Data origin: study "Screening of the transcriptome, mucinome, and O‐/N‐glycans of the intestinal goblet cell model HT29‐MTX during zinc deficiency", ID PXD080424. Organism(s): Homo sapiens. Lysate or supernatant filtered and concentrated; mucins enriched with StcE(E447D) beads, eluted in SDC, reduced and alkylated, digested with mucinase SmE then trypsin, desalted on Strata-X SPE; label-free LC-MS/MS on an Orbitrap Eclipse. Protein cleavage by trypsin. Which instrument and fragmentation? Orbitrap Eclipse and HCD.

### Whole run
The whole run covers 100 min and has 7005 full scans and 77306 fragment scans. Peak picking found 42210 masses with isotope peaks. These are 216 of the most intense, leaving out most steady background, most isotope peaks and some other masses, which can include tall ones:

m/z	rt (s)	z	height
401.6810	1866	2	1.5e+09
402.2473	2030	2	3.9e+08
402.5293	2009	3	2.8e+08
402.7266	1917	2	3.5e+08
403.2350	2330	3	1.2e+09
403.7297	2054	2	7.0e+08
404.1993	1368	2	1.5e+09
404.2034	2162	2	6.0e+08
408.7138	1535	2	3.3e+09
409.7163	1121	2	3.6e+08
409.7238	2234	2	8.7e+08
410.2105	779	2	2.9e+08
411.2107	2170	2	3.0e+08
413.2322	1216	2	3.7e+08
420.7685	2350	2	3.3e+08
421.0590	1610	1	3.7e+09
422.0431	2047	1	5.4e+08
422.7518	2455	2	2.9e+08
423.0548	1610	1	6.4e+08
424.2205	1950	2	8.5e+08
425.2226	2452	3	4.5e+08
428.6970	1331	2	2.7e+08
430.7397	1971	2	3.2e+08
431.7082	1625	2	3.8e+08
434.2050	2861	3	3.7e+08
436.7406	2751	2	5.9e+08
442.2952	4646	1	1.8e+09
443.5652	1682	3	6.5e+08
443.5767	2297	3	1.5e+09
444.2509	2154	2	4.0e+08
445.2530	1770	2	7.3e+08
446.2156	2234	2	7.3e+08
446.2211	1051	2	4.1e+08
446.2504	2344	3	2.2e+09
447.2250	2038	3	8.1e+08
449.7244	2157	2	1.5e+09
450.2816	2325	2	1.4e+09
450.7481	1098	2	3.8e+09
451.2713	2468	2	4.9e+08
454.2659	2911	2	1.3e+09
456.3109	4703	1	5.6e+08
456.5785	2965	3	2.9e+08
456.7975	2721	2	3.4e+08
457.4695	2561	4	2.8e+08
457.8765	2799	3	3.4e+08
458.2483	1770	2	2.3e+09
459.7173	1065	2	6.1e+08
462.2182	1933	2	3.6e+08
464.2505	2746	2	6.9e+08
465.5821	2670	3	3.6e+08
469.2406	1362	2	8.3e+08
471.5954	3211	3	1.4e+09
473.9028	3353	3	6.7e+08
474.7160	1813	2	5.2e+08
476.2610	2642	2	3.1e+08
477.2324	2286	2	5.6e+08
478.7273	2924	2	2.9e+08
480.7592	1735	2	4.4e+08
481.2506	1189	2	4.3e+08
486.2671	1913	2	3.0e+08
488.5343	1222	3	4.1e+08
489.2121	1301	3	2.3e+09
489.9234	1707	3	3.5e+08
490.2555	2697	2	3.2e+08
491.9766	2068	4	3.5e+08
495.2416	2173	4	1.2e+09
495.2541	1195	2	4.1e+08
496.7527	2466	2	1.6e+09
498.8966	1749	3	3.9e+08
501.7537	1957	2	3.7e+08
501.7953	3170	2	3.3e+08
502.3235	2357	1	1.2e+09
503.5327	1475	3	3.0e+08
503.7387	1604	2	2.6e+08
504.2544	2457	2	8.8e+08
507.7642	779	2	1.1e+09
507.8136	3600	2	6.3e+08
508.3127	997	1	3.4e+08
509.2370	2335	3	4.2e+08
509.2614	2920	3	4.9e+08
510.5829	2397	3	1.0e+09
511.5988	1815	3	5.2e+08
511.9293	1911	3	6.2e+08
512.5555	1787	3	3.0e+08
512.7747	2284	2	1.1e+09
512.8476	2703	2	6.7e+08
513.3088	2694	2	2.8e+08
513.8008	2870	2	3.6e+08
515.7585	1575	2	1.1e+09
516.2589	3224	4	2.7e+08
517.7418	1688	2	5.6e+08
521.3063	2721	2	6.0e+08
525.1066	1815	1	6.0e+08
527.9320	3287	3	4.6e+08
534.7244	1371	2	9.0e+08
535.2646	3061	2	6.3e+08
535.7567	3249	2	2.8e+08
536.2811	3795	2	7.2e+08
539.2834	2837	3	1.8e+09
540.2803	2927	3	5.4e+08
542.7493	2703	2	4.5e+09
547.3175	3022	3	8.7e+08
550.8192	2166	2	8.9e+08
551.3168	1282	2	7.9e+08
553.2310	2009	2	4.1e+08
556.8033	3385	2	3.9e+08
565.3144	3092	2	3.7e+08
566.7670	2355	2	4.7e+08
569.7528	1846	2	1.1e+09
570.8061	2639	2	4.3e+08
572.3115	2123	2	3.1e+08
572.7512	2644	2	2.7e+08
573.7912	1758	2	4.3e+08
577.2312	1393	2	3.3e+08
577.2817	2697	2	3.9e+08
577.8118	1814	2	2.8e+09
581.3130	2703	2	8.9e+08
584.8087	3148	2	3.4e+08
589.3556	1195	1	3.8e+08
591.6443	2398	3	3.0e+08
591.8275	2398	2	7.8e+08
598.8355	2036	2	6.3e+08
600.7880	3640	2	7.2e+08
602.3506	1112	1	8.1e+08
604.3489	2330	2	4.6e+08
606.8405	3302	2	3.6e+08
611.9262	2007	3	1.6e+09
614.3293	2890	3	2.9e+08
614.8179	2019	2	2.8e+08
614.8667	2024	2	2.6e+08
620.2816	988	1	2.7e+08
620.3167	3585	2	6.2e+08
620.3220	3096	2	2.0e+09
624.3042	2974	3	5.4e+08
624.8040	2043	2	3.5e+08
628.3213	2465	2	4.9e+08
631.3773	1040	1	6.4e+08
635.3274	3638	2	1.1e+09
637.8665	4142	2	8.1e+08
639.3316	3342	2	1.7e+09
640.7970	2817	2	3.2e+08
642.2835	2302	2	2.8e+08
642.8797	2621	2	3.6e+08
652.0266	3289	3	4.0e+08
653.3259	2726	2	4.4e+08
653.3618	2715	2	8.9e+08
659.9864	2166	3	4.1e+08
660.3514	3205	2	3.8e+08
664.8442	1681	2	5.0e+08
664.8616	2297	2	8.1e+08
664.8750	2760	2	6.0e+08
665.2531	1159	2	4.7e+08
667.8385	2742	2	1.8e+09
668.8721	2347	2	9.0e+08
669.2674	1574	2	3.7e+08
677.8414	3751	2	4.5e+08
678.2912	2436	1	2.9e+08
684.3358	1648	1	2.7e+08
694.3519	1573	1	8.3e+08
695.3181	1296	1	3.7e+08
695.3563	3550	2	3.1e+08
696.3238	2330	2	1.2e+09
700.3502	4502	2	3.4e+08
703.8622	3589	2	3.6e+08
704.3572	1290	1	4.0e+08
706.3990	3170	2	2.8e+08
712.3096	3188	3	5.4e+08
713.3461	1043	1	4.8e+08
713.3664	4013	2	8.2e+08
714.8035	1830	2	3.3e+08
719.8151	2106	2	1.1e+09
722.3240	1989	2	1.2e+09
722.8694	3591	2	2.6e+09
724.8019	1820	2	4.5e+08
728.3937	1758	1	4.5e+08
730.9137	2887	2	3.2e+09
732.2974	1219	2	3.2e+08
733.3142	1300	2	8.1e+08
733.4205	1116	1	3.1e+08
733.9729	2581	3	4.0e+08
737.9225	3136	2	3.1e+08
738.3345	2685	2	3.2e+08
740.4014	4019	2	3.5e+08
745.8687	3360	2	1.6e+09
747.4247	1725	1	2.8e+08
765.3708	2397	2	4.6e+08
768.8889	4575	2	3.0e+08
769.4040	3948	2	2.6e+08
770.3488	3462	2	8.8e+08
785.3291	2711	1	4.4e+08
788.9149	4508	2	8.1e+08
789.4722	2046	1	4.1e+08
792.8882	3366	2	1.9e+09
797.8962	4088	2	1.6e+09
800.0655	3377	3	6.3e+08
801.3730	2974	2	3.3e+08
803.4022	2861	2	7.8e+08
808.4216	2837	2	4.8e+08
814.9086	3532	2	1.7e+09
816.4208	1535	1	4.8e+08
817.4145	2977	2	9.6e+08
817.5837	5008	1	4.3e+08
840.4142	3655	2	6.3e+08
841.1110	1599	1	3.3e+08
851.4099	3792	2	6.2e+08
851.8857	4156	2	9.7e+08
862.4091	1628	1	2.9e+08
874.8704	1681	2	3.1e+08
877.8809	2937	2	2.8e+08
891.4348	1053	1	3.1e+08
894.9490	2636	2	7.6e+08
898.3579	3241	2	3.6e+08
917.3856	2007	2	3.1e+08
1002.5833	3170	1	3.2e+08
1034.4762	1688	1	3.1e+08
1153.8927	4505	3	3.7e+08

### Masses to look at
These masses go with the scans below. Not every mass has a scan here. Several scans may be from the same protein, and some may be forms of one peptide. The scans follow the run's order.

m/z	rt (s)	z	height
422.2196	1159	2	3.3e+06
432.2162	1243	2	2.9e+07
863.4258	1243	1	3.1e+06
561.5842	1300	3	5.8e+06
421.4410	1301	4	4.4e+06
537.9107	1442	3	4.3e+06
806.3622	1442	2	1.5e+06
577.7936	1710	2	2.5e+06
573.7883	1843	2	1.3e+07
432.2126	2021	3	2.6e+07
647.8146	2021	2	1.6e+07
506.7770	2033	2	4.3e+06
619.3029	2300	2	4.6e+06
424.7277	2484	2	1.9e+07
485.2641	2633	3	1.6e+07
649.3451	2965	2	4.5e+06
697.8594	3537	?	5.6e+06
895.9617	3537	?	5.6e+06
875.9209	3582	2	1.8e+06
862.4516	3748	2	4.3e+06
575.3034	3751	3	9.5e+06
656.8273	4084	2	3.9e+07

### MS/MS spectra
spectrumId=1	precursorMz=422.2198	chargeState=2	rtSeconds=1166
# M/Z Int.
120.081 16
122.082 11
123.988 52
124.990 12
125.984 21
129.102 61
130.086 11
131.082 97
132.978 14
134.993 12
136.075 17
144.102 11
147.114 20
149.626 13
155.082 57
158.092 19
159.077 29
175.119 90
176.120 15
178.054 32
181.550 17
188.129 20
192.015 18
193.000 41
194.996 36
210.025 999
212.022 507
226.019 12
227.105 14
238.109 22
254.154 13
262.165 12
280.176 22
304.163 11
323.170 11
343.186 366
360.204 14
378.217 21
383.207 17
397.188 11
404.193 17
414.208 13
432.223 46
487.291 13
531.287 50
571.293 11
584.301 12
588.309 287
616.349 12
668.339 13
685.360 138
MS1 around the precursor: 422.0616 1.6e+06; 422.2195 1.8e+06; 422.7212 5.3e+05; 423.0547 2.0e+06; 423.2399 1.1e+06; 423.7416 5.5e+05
Fragment annotation:
- a2, 131.082
- y1-NH3, 158.092
- b2, 159.077
- y1, 175.119
- y2, 304.163
- y6²⁺, 343.186
- y3-H2O, 414.208
- y3, 432.223
- y4, 531.287
- y5-NH3, 571.293
- y5, 588.309
- y6-NH3, 668.339
- y6, 685.360
Possible peptides:
- SAPGVQER [firm]

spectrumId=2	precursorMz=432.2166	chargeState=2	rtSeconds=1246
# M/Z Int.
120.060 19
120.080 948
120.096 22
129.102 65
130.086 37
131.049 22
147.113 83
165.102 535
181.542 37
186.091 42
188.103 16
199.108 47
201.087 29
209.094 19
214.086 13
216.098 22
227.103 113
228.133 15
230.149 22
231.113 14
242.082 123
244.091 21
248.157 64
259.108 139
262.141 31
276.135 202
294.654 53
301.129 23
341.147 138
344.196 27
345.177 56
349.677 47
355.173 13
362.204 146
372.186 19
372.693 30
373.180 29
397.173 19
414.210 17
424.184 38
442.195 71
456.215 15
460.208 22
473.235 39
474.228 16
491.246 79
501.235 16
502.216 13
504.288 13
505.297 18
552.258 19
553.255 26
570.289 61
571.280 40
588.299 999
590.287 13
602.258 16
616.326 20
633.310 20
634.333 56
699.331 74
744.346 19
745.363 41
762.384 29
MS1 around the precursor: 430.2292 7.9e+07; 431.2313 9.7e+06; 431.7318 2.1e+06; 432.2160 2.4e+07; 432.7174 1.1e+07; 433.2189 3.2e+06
Fragment annotation:
- Imm-F, 120.080
- y1-H2O, 129.102
- y1-NH3, 130.086
- y1, 147.113
- internal NT-CO, 188.103
- internal PE-CO, 199.108
- internal PE-H2O, 209.094
- internal NT, 216.098
- internal PE, 227.103
- y2-H2O, 230.149
- internal EN, 244.091
- y2, 248.157
- b2-NH3, 259.108
- b2, 276.135
- y5²⁺, 294.654
- internal PEN, 341.147
- y3-H2O, 344.196
- y3-NH3, 345.177
- y6-H2O²⁺, 349.677
- b3-H2O, 355.173
- y3, 362.204
- internal PENT, 442.195
- y4-H2O, 473.235
- y4, 491.246
- y5-H2O, 570.289
- y5-NH3, 571.280
- y5, 588.299
- y6-NH3, 699.331
Possible peptides:
- FQPENTK [firm]

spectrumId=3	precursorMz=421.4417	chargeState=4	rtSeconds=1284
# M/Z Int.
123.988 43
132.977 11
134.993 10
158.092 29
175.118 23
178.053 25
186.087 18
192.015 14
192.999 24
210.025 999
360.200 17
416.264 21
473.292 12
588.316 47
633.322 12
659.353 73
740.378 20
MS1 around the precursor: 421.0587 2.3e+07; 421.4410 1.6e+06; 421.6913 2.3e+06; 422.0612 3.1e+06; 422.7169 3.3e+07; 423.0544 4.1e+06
Fragment annotation:
- y1-NH3, 158.092
- y1, 175.118
- y3, 360.200
- y4, 473.292
- y5, 633.322
Possible peptides:
- HRPC(+57.02)TC(+57.02)THC(+57.02)IGQR [good]

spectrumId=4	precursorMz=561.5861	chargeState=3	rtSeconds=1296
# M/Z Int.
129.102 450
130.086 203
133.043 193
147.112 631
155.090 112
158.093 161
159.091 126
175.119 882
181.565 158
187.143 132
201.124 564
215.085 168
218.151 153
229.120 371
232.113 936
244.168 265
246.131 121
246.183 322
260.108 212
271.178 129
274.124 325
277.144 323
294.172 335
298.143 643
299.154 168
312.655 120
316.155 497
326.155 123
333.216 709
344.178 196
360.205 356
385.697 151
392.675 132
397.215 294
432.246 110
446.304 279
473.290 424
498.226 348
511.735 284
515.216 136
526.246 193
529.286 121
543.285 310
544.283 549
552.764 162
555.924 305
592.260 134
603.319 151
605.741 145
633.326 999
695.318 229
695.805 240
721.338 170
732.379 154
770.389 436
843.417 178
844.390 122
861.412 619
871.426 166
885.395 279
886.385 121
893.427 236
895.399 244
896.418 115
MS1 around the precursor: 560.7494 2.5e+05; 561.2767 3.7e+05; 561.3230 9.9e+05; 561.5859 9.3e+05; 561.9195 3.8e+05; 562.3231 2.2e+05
The same neutral mass as scan 3, at another charge and at about the same time. Recurring here: that scan's y1, y3, y4 and y5.
Fragment annotation:
- y1-NH3, 158.093
- y1, 175.119
- b2-NH3, 277.144
- b2, 294.172
- y3, 360.205
- y6²⁺, 385.697
- y4, 473.290
- prec-NH3³⁺, 555.924
- b9²⁺, 605.741
- y5, 633.326
- y11²⁺, 695.318
- y6, 770.389
- y7, 871.426
Possible peptides:
- HRPC(+57.02)TC(+57.02)THC(+57.02)IGQR [firm]

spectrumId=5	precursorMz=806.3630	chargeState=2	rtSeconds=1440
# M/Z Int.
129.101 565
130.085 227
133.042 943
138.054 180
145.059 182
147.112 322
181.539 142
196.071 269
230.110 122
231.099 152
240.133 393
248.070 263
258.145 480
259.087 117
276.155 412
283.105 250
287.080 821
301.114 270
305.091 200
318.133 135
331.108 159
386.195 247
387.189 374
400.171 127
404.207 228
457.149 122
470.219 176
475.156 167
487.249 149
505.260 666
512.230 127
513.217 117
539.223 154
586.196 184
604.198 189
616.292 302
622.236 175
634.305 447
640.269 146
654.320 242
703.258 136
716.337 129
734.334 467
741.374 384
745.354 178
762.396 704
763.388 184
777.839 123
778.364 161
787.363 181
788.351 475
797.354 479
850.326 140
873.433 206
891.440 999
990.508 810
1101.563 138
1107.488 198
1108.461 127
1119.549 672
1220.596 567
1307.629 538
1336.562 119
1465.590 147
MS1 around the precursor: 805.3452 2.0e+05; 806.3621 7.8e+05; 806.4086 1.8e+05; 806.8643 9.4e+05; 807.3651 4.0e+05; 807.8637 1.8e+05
Fragment annotation:
- y1-H2O, 129.101
- y1-NH3, 130.085
- Imm-C(cam), 133.042
- b2, 145.059
- y1, 147.112
- internal TE, 231.099
- internal SC(+57.02), 248.070
- y2-H2O, 258.145
- y2, 276.155
- b3-H2O, 287.080
- b3, 305.091
- y3-NH3, 387.189
- b5-H2O, 475.156
- y4-H2O, 487.249
- y4, 505.260
- b6-H2O, 604.198
- y5-H2O, 616.292
- y5, 634.305
- y11²⁺, 654.320
- y12²⁺, 734.334
- y6, 762.396
- y13²⁺, 777.839
- prec-H2O²⁺, 797.354
- b8, 850.326
- y7-H2O, 873.433
- y7, 891.440
- y8, 990.508
- y9, 1119.549
- y10, 1220.596
- y11, 1307.629
- b12, 1336.562
- b13, 1465.590
Possible peptides:
- GSC(+57.02)STEVEKETQEK [firm]

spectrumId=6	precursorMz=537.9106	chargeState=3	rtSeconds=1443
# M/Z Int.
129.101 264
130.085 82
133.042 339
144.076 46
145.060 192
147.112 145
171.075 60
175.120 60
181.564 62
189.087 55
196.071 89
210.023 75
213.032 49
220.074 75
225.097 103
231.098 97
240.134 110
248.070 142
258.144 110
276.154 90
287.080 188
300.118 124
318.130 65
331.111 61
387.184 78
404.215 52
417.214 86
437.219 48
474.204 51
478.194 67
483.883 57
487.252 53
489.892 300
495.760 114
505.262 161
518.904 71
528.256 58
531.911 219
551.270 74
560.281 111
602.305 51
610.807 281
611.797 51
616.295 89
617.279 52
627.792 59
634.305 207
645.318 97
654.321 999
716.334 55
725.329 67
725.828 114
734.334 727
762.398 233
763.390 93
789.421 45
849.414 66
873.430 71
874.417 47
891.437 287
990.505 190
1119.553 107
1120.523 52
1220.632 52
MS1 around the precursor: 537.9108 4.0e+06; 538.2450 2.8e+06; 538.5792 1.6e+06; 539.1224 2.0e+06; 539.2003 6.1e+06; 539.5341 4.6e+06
Same neutral mass as scan 5, at another charge and at about the same time. The peaks in common include that scan's y4, y5, y6, y7, y8, y9, y11²⁺ and y12²⁺.
Fragment annotation:
- y1-H2O, 129.101
- y1-NH3, 130.085
- Imm-C(cam), 133.042
- b2, 145.060
- y1, 147.112
- internal ST-H2O, 171.075
- internal ST, 189.087
- internal SC(+57.02)-CO, 220.074
- internal TE, 231.098
- internal SC(+57.02), 248.070
- y2-H2O, 258.144
- y2, 276.154
- b3-H2O, 287.080
- internal STE-H2O, 300.118
- internal STE, 318.130
- y3-NH3, 387.184
- y3, 404.215
- y7-H2O²⁺, 437.219
- y4-H2O, 487.252
- y12³⁺, 489.892
- y8²⁺, 495.760
- y4, 505.262
- y13³⁺, 518.904
- prec-H2O³⁺, 531.911
- y9-H2O²⁺, 551.270
- y9²⁺, 560.281
- y10²⁺, 610.807
- y5-H2O, 616.295
- y5-NH3, 617.279
- y5, 634.305
- y11-H2O²⁺, 645.318
- y11²⁺, 654.321
- y12-H2O²⁺, 725.329
- y12-NH3²⁺, 725.828
- y12²⁺, 734.334
- y6, 762.398
- y7-H2O, 873.430
- y7-NH3, 874.417
- y7, 891.437
- y8, 990.505
- y9, 1119.553
Possible peptides:
- GSC(+57.02)STEVEKETQEK [firm]

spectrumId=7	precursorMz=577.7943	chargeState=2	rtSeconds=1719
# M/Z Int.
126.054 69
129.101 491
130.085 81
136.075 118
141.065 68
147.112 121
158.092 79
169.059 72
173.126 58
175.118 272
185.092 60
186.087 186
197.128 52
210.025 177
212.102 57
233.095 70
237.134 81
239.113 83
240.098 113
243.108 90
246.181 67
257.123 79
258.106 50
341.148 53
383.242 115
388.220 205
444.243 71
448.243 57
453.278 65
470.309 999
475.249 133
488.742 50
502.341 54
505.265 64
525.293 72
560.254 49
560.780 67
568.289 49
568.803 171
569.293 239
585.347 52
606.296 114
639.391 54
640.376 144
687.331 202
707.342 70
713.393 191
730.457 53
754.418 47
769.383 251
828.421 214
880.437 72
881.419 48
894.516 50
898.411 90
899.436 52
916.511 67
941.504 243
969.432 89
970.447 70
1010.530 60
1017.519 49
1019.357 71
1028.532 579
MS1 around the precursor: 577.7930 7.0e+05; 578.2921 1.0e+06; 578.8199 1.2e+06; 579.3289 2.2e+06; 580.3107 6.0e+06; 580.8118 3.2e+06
Fragment annotation:
- y1-H2O, 129.101
- y1-NH3, 130.085
- y1, 147.112
- b2-H2O, 240.098
- y2, 246.181
- b2, 258.106
- y3, 383.242
- y6, 640.376
- y8-NH3, 880.437
Possible peptides:
- (+42.01)-TNQESAVHVK [good]

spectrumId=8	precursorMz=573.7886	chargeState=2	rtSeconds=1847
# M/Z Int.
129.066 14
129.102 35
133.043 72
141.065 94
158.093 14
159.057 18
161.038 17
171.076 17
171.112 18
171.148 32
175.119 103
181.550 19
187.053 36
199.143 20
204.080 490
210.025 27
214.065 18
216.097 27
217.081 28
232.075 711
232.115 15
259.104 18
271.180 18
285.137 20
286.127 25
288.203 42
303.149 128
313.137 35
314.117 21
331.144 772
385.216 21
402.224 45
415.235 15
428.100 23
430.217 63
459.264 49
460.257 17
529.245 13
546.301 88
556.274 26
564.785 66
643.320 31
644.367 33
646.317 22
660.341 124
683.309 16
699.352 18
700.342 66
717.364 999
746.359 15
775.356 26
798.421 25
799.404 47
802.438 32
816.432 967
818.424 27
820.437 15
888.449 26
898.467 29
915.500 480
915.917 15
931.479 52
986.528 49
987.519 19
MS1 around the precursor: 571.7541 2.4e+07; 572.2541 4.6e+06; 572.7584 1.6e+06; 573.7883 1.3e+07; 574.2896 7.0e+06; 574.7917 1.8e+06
Fragment annotation:
- a1, 133.043
- y1-NH3, 158.093
- internal AV, 171.112
- internal VV-CO, 171.148
- y1, 175.119
- internal VV, 199.143
- a2, 204.080
- b2-H2O, 214.065
- b2, 232.075
- internal GNS, 259.104
- y2, 288.203
- a3, 303.149
- b3, 331.144
- y3-NH3, 385.216
- y4, 459.264
- y5, 546.301
- prec-H2O²⁺, 564.785
- y6-NH3, 643.320
- y6, 660.341
- y7-H2O, 699.352
- y7-NH3, 700.342
- y7, 717.364
- y8-H2O, 798.421
- y8-NH3, 799.404
- y8, 816.432
- y9-NH3, 898.467
- y9, 915.500
- y10, 986.528
Possible peptides:
- C(+57.02)AVVGNSGNLR [firm]

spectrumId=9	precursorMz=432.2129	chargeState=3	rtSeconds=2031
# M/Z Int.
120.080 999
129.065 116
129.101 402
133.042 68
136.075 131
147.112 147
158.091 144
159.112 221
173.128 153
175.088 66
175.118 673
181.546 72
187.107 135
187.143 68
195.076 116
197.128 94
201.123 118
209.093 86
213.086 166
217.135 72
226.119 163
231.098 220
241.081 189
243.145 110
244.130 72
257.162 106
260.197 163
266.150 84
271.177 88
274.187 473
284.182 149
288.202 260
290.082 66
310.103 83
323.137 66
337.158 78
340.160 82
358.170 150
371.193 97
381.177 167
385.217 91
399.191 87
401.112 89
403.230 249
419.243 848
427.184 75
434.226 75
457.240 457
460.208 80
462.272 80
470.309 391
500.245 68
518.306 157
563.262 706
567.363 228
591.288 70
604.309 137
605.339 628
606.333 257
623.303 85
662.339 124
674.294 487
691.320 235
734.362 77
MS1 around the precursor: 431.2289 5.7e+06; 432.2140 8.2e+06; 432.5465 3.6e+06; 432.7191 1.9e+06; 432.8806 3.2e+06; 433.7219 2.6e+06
Fragment annotation:
- Imm-F, 120.080
- Imm-C(cam), 133.042
- y1-NH3, 158.091
- y1, 175.118
- b2-NH3, 226.119
- b2, 243.145
- internal KD, 244.130
- y2-NH3, 257.162
- y2, 274.187
- internal C(+57.02)E, 290.082
- y5-H2O²⁺, 337.158
- b3-H2O, 340.160
- b3, 358.170
- y3-H2O, 385.217
- y3, 403.230
- b4, 457.240
- y4, 563.262
- b5, 604.309
- y5-NH3, 674.294
- y5, 691.320
Possible peptides:
- NKDVFQC(+57.02)EVR [firm]

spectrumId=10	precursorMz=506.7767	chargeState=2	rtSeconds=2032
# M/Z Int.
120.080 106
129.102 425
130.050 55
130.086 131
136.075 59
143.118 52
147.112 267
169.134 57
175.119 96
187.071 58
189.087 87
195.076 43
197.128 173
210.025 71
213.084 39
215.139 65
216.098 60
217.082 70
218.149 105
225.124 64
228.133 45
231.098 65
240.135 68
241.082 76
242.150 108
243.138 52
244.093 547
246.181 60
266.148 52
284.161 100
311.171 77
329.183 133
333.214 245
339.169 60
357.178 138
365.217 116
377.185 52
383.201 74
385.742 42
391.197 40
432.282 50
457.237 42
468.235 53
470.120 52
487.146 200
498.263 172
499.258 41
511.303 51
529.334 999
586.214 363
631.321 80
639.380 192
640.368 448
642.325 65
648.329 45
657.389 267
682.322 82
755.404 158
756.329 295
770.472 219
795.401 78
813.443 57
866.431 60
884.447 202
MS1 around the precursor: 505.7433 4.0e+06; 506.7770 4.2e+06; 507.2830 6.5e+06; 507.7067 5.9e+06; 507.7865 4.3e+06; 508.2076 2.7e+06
Fragment annotation:
- Imm-F, 120.080
- y1-H2O, 129.102
- y1-NH3, 130.086
- Imm-Y, 136.075
- y1, 147.112
- y2, 218.149
- b2-H2O, 240.135
- b4²⁺, 243.138
- y3, 365.217
- prec-NH3²⁺, 498.263
- y5, 642.325
- b5, 648.329
- y6, 755.404
- b6, 795.401
- b7, 866.431
- y7, 884.447
Possible peptides:
- KELNYFAK [firm]
Likely interfering peptide: GGEIQPVSVK, 2+, precursor 507.28. Ions: b3 244.093, y2 246.181, y3 333.214, b4 357.178, y4 432.282, y5 529.334, y6 657.389, y7 770.472

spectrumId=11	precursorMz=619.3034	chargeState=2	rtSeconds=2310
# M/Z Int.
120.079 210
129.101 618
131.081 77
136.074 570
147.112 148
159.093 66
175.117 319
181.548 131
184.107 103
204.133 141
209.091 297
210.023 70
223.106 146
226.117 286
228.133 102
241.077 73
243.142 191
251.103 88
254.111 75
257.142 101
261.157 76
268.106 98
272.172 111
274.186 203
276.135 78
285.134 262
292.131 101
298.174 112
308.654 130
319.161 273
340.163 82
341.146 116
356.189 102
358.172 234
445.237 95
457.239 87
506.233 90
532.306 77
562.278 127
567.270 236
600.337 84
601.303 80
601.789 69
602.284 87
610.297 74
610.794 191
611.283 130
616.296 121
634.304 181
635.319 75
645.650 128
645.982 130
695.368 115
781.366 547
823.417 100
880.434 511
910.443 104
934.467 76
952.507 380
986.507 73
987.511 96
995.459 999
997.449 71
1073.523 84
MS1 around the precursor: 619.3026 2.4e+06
Relative to scan 9, the neutral mass is about 57.02 Da lighter. The peaks in common include scan 9's b2, b3, b4, y1 and y2. Moved by the same mass: that scan's y4 to 506.233, y5 to 634.304.
Fragment annotation:
- Imm-F, 120.079
- y1, 175.117
- b2-NH3, 226.117
- b2, 243.142
- y2, 274.186
- internal FQ, 276.135
- b3-H2O, 340.163
- b3-NH3, 341.146
- b3, 358.172
- b4, 457.239
- y4, 506.233
- y9²⁺, 562.278
- prec-H2O²⁺, 610.297
- prec-NH3²⁺, 610.794
- y5-H2O, 616.296
- y5, 634.304
- y6, 781.366
- y7, 880.434
- y8, 995.459
Possible peptides:
- NKDVFQCEVR [firm]

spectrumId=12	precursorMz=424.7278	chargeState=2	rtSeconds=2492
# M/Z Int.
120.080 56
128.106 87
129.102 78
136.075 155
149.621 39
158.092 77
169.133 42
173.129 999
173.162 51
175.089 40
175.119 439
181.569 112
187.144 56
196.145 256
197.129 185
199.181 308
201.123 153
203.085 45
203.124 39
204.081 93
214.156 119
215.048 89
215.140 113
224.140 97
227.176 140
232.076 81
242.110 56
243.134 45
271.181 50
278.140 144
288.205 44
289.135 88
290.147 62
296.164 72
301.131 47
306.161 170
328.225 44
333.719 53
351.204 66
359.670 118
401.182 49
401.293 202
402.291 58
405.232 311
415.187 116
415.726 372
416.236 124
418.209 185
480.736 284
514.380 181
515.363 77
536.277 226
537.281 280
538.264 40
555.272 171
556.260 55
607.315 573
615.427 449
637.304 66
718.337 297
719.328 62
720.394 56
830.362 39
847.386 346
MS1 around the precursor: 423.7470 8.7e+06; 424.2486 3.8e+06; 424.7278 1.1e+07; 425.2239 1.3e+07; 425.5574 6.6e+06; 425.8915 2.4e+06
Fragment annotation:
- y1-NH3, 158.092
- y1, 175.119
- a2, 214.156
- b2-H2O, 224.140
- y2-NH3, 289.135
- b3-NH3, 296.164
- y2, 306.161
- y3, 405.232
- prec-H2O²⁺, 415.726
- y4, 536.277
- y5, 607.315
- y6, 720.394
Possible peptides:
- QLAMVMR [firm]

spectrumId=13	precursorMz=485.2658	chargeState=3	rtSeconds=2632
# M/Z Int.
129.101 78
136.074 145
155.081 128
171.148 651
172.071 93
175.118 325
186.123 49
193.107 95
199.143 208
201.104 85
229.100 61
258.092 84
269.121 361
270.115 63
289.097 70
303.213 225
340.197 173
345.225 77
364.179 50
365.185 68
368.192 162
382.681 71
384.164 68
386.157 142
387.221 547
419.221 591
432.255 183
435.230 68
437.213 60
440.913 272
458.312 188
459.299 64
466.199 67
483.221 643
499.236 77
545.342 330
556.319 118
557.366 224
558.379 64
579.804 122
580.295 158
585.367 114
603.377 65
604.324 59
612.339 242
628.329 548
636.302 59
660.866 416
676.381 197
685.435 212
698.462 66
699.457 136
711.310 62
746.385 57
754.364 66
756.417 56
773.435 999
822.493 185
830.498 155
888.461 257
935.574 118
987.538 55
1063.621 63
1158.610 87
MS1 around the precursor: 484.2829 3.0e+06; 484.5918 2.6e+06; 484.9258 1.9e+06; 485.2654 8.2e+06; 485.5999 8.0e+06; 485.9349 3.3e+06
Fragment annotation:
- internal PG, 155.081
- a2, 171.148
- internal GN, 172.071
- y1, 175.118
- b2, 199.143
- y2, 303.213
- internal VPGN, 368.192
- y6²⁺, 387.221
- y11³⁺, 419.221
- y3, 432.255
- internal PGNVD, 483.221
- y4, 545.342
- y10²⁺, 579.804
- y11²⁺, 628.329
- y5, 676.381
- y6-NH3, 756.417
- y6, 773.435
- y7, 888.461
- y8, 987.538
- y10, 1158.610
Possible peptides:
- VVPGNVDPMLEKR [firm]
Likely interfering peptide: MPC(+57.02)QLHQVIVAR, 3+, precursor 484.59. Ions: b2 229.100, y3 345.225, y4 458.312, y6 685.435, y7 822.493, y8 935.574

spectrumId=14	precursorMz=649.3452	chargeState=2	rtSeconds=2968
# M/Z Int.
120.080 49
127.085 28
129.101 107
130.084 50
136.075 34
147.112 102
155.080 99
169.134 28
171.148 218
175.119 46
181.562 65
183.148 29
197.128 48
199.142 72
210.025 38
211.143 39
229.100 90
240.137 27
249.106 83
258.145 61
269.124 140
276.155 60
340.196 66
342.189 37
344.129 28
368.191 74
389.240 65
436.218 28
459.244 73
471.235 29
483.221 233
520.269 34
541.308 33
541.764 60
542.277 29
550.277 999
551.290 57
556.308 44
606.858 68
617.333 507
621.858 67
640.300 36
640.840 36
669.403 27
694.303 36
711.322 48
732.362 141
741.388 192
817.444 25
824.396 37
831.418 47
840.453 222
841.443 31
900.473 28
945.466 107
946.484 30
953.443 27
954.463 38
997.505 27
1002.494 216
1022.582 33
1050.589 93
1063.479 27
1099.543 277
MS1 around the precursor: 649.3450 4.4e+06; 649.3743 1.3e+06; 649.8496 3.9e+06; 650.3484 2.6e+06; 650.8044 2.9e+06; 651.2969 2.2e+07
Compared with scan 13, this peptide measures about 156.10 Da lighter. The peaks in common include scan 13's b2. Shifted by that mass: that scan's y2 to 147.112 (y1 here), y3 to 276.155 (y2 here), y4 to 389.240 (y3 here), y6 to 617.333 (y5 here), y7 to 732.362 (y6 here).
Fragment annotation:
- internal PG-CO, 127.085
- y1-H2O, 129.101
- y1-NH3, 130.084
- y1, 147.112
- internal PG, 155.080
- internal VP-CO, 169.134
- a2, 171.148
- internal VP, 197.128
- b2, 199.142
- internal PM, 229.100
- y2-H2O, 258.145
- internal PGN, 269.124
- y2, 276.155
- internal DPM, 344.129
- internal VPGN, 368.191
- y3, 389.240
- internal PGNVD, 483.221
- y10-NH3²⁺, 541.764
- y10²⁺, 550.277
- y5, 617.333
- prec-NH3²⁺, 640.840
- y6, 732.362
- y7, 831.418
- y8, 945.466
- y9, 1002.494
- y10, 1099.543
Possible peptides:
- VVPGNVDPMLEK [firm]

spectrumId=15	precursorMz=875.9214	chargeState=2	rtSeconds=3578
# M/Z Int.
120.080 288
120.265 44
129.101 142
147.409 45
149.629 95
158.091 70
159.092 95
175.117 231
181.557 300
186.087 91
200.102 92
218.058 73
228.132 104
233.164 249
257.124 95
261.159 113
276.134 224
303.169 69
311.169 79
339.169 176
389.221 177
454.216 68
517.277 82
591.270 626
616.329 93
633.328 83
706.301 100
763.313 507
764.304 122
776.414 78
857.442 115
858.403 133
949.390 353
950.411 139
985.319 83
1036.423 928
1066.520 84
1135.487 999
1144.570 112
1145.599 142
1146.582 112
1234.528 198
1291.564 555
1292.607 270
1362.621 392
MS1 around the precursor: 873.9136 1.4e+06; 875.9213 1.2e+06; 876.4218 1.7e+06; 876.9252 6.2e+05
Fragment annotation:
- Imm-F, 120.080
- y1-NH3, 158.091
- Imm-W, 159.092
- y1, 175.117
- internal QA, 200.102
- internal GC(+57.02), 218.058
- internal AGV, 228.132
- a2, 233.164
- internal QAG, 257.124
- b2, 261.159
- internal FQ, 276.134
- b3, 389.221
- b5, 517.277
- y5, 591.270
- y6, 706.301
- y7, 763.313
- y8, 949.390
- y9, 1036.423
- y10, 1135.487
- y12, 1291.564
- y13, 1362.621
Possible peptides:
- IFQAGVVSWGDGC(+57.02)AQR [firm]

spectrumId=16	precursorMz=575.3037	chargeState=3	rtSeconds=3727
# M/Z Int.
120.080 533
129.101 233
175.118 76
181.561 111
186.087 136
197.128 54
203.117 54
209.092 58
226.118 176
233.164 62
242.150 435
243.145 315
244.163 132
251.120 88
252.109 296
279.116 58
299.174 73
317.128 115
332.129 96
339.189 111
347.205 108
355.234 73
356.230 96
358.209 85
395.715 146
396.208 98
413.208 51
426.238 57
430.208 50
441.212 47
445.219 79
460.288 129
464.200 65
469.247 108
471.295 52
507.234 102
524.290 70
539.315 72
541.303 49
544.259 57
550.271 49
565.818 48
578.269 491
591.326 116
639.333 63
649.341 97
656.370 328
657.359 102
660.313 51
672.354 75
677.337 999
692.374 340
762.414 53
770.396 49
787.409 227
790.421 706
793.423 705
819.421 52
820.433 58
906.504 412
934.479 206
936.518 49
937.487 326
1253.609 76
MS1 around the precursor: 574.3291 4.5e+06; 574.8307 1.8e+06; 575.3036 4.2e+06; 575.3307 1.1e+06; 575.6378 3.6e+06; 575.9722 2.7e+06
Fragment annotation:
- Imm-F, 120.080
- internal GQ, 186.087
- internal NK, 243.145
- y2, 244.163
- internal FM-CO, 251.120
- b2, 252.109
- internal FM, 279.116
- internal MGQ, 317.128
- internal INK, 356.230
- y3, 358.209
- b8²⁺, 395.715
- internal PTGAV, 426.238
- internal MGQI, 430.208
- b9²⁺, 469.247
- y4, 471.295
- b5, 507.234
- y9²⁺, 524.290
- internal PTGAVL, 539.315
- a6, 550.271
- b6, 578.269
- a7, 649.341
- y6, 656.370
- b7-NH3, 660.313
- b7, 677.337
- y7-NH3, 770.396
- y7, 787.409
- b8, 790.421
- y8, 934.479
- b9, 937.487
- b12, 1253.609
Possible peptides:
- HNPTGAVLFMGQINKP [firm]
Likely interfering peptide: GAILTTMLATR, 2+, precursor 574.33. Ions: y1 175.118, b3 242.150, y3 347.205, b4 355.234, y4 460.288, y5 591.326, y6 692.374, y7 793.423, y8 906.504

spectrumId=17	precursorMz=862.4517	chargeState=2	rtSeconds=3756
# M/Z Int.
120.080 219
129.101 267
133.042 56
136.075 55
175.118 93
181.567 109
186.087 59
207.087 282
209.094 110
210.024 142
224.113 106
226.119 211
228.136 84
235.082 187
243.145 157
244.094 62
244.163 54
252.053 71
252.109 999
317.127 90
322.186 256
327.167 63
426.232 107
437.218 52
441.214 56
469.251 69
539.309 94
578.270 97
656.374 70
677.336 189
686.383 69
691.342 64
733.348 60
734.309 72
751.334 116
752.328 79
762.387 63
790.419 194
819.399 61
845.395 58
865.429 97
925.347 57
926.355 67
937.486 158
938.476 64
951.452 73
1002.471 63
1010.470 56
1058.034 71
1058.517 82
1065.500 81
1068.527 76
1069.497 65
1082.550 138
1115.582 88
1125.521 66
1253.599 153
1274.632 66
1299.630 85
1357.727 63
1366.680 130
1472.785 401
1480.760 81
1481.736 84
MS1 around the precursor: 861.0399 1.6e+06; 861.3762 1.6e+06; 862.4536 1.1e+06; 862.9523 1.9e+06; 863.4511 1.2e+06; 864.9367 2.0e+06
The same neutral mass as scan 16, at another charge and at about the same time. Shared peaks include that scan's b6, b7, b8, b9, b9²⁺, b12, y2 and y6.
Fragment annotation:
- Imm-F, 120.080
- internal GQ, 186.087
- a2, 224.113
- internal IN, 228.136
- b2-NH3, 235.082
- internal NK, 243.145
- y2, 244.163
- b2, 252.109
- internal MGQ, 317.127
- internal PTGA, 327.167
- internal PTGAV, 426.232
- b9²⁺, 469.251
- b6, 578.270
- y6, 656.374
- b7, 677.336
- b8, 790.419
- b9, 937.486
- b10, 1068.527
- b12, 1253.599
- y13-H2O, 1357.727
- b13, 1366.680
- y14, 1472.785
- b14, 1480.760
Possible peptides:
- HNPTGAVLFMGQINKP [firm]

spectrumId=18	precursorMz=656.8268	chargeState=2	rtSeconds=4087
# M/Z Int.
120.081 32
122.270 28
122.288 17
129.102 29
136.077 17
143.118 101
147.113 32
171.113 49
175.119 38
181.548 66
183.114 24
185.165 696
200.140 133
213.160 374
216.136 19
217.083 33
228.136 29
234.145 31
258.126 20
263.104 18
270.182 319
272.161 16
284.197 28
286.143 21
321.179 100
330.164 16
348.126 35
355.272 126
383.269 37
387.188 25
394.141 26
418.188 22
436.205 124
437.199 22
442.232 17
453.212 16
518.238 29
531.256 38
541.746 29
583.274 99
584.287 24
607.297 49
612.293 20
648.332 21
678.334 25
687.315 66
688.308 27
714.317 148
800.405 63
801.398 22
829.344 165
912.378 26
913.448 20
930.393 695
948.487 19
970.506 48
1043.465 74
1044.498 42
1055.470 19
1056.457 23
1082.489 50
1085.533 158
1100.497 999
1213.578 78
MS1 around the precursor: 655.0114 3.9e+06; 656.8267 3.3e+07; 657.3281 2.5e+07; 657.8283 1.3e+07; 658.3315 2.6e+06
Fragment annotation:
- Imm-F, 120.081
- y1-H2O, 129.102
- internal LG-CO, 143.118
- y1, 147.113
- internal LG, 171.113
- a2, 185.165
- b2, 213.160
- y2-H2O, 216.136
- internal TD, 217.083
- y2, 234.145
- internal FD, 263.104
- b3, 270.182
- internal GIT, 272.161
- internal LGI, 284.197
- y3, 321.179
- internal TDM, 348.126
- a4, 355.272
- b4, 383.269
- internal GITD, 387.188
- y4, 436.205
- y10-H2O²⁺, 541.746
- y5, 583.274
- y11²⁺, 607.297
- y6, 714.317
- y7, 829.344
- y8-H2O, 912.378
- y8, 930.393
- y9, 1043.465
- y10-H2O, 1082.489
- y10, 1100.497
- y11, 1213.578
Possible peptides:
- VLGITDMFDSSK [firm]

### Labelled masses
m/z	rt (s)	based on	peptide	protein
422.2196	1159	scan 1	SAPGVQER	ST14
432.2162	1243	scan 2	FQPENTK	SERPINE2
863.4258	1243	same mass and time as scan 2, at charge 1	FQPENTK	SERPINE2
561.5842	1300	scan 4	HRPC(+57.02)TC(+57.02)THC(+57.02)IGQR	ST3GAL1
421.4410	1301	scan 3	HRPC(+57.02)TC(+57.02)THC(+57.02)IGQR	ST3GAL1
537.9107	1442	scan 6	GSC(+57.02)STEVEKETQEK	ATP6V1G1
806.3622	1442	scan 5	GSC(+57.02)STEVEKETQEK	ATP6V1G1
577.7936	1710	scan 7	(+42.01)-TNQESAVHVK	NT5C3A
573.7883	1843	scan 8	C(+57.02)AVVGNSGNLR	ST3GAL1 (or a close relative)
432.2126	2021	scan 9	NKDVFQC(+57.02)EVR	SERPINE2
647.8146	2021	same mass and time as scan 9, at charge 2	NKDVFQC(+57.02)EVR	SERPINE2
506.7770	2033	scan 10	KELNYFAK	PGK1
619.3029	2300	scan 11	NKDVFQCEVR	SERPINE2
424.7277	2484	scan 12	QLAMVMR	SERPINE2
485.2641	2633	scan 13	VVPGNVDPMLEKR	ST3GAL1
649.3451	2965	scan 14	VVPGNVDPMLEK	ST3GAL1
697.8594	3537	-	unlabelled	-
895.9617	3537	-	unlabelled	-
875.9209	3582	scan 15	IFQAGVVSWGDGC(+57.02)AQR	ST14
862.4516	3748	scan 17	HNPTGAVLFMGQINKP	SERPINE2
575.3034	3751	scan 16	HNPTGAVLFMGQINKP	SERPINE2
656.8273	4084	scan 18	VLGITDMFDSSK	SERPINE2

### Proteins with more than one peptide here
- Scans 1 and 15: 2 peptides of Suppressor of tumorigenicity 14 protein (ST14, Q9Y5Y6). These scans cover residues 685-692 and 818-833 of its 855 residues.
- Scans 2, 9, 11, 12, 16, 17 and 18: 5 peptides of Glia-derived nexin (SERPINE2, P07093). These scans cover residues 76-82, 130-139, 197-203, 310-321 and 383-398 of its 398 residues.
- Scans 3, 4, 8, 13 and 14: 4 peptides of CMP-N-acetylneuraminate-beta-galactosamide-alpha-2,3-sialyltransferase 1 (ST3GAL1, Q11201). These scans cover residues 56-68, 123-135 and 142-152 of its 340 residues. 1 of the peptides could also come from a close relative.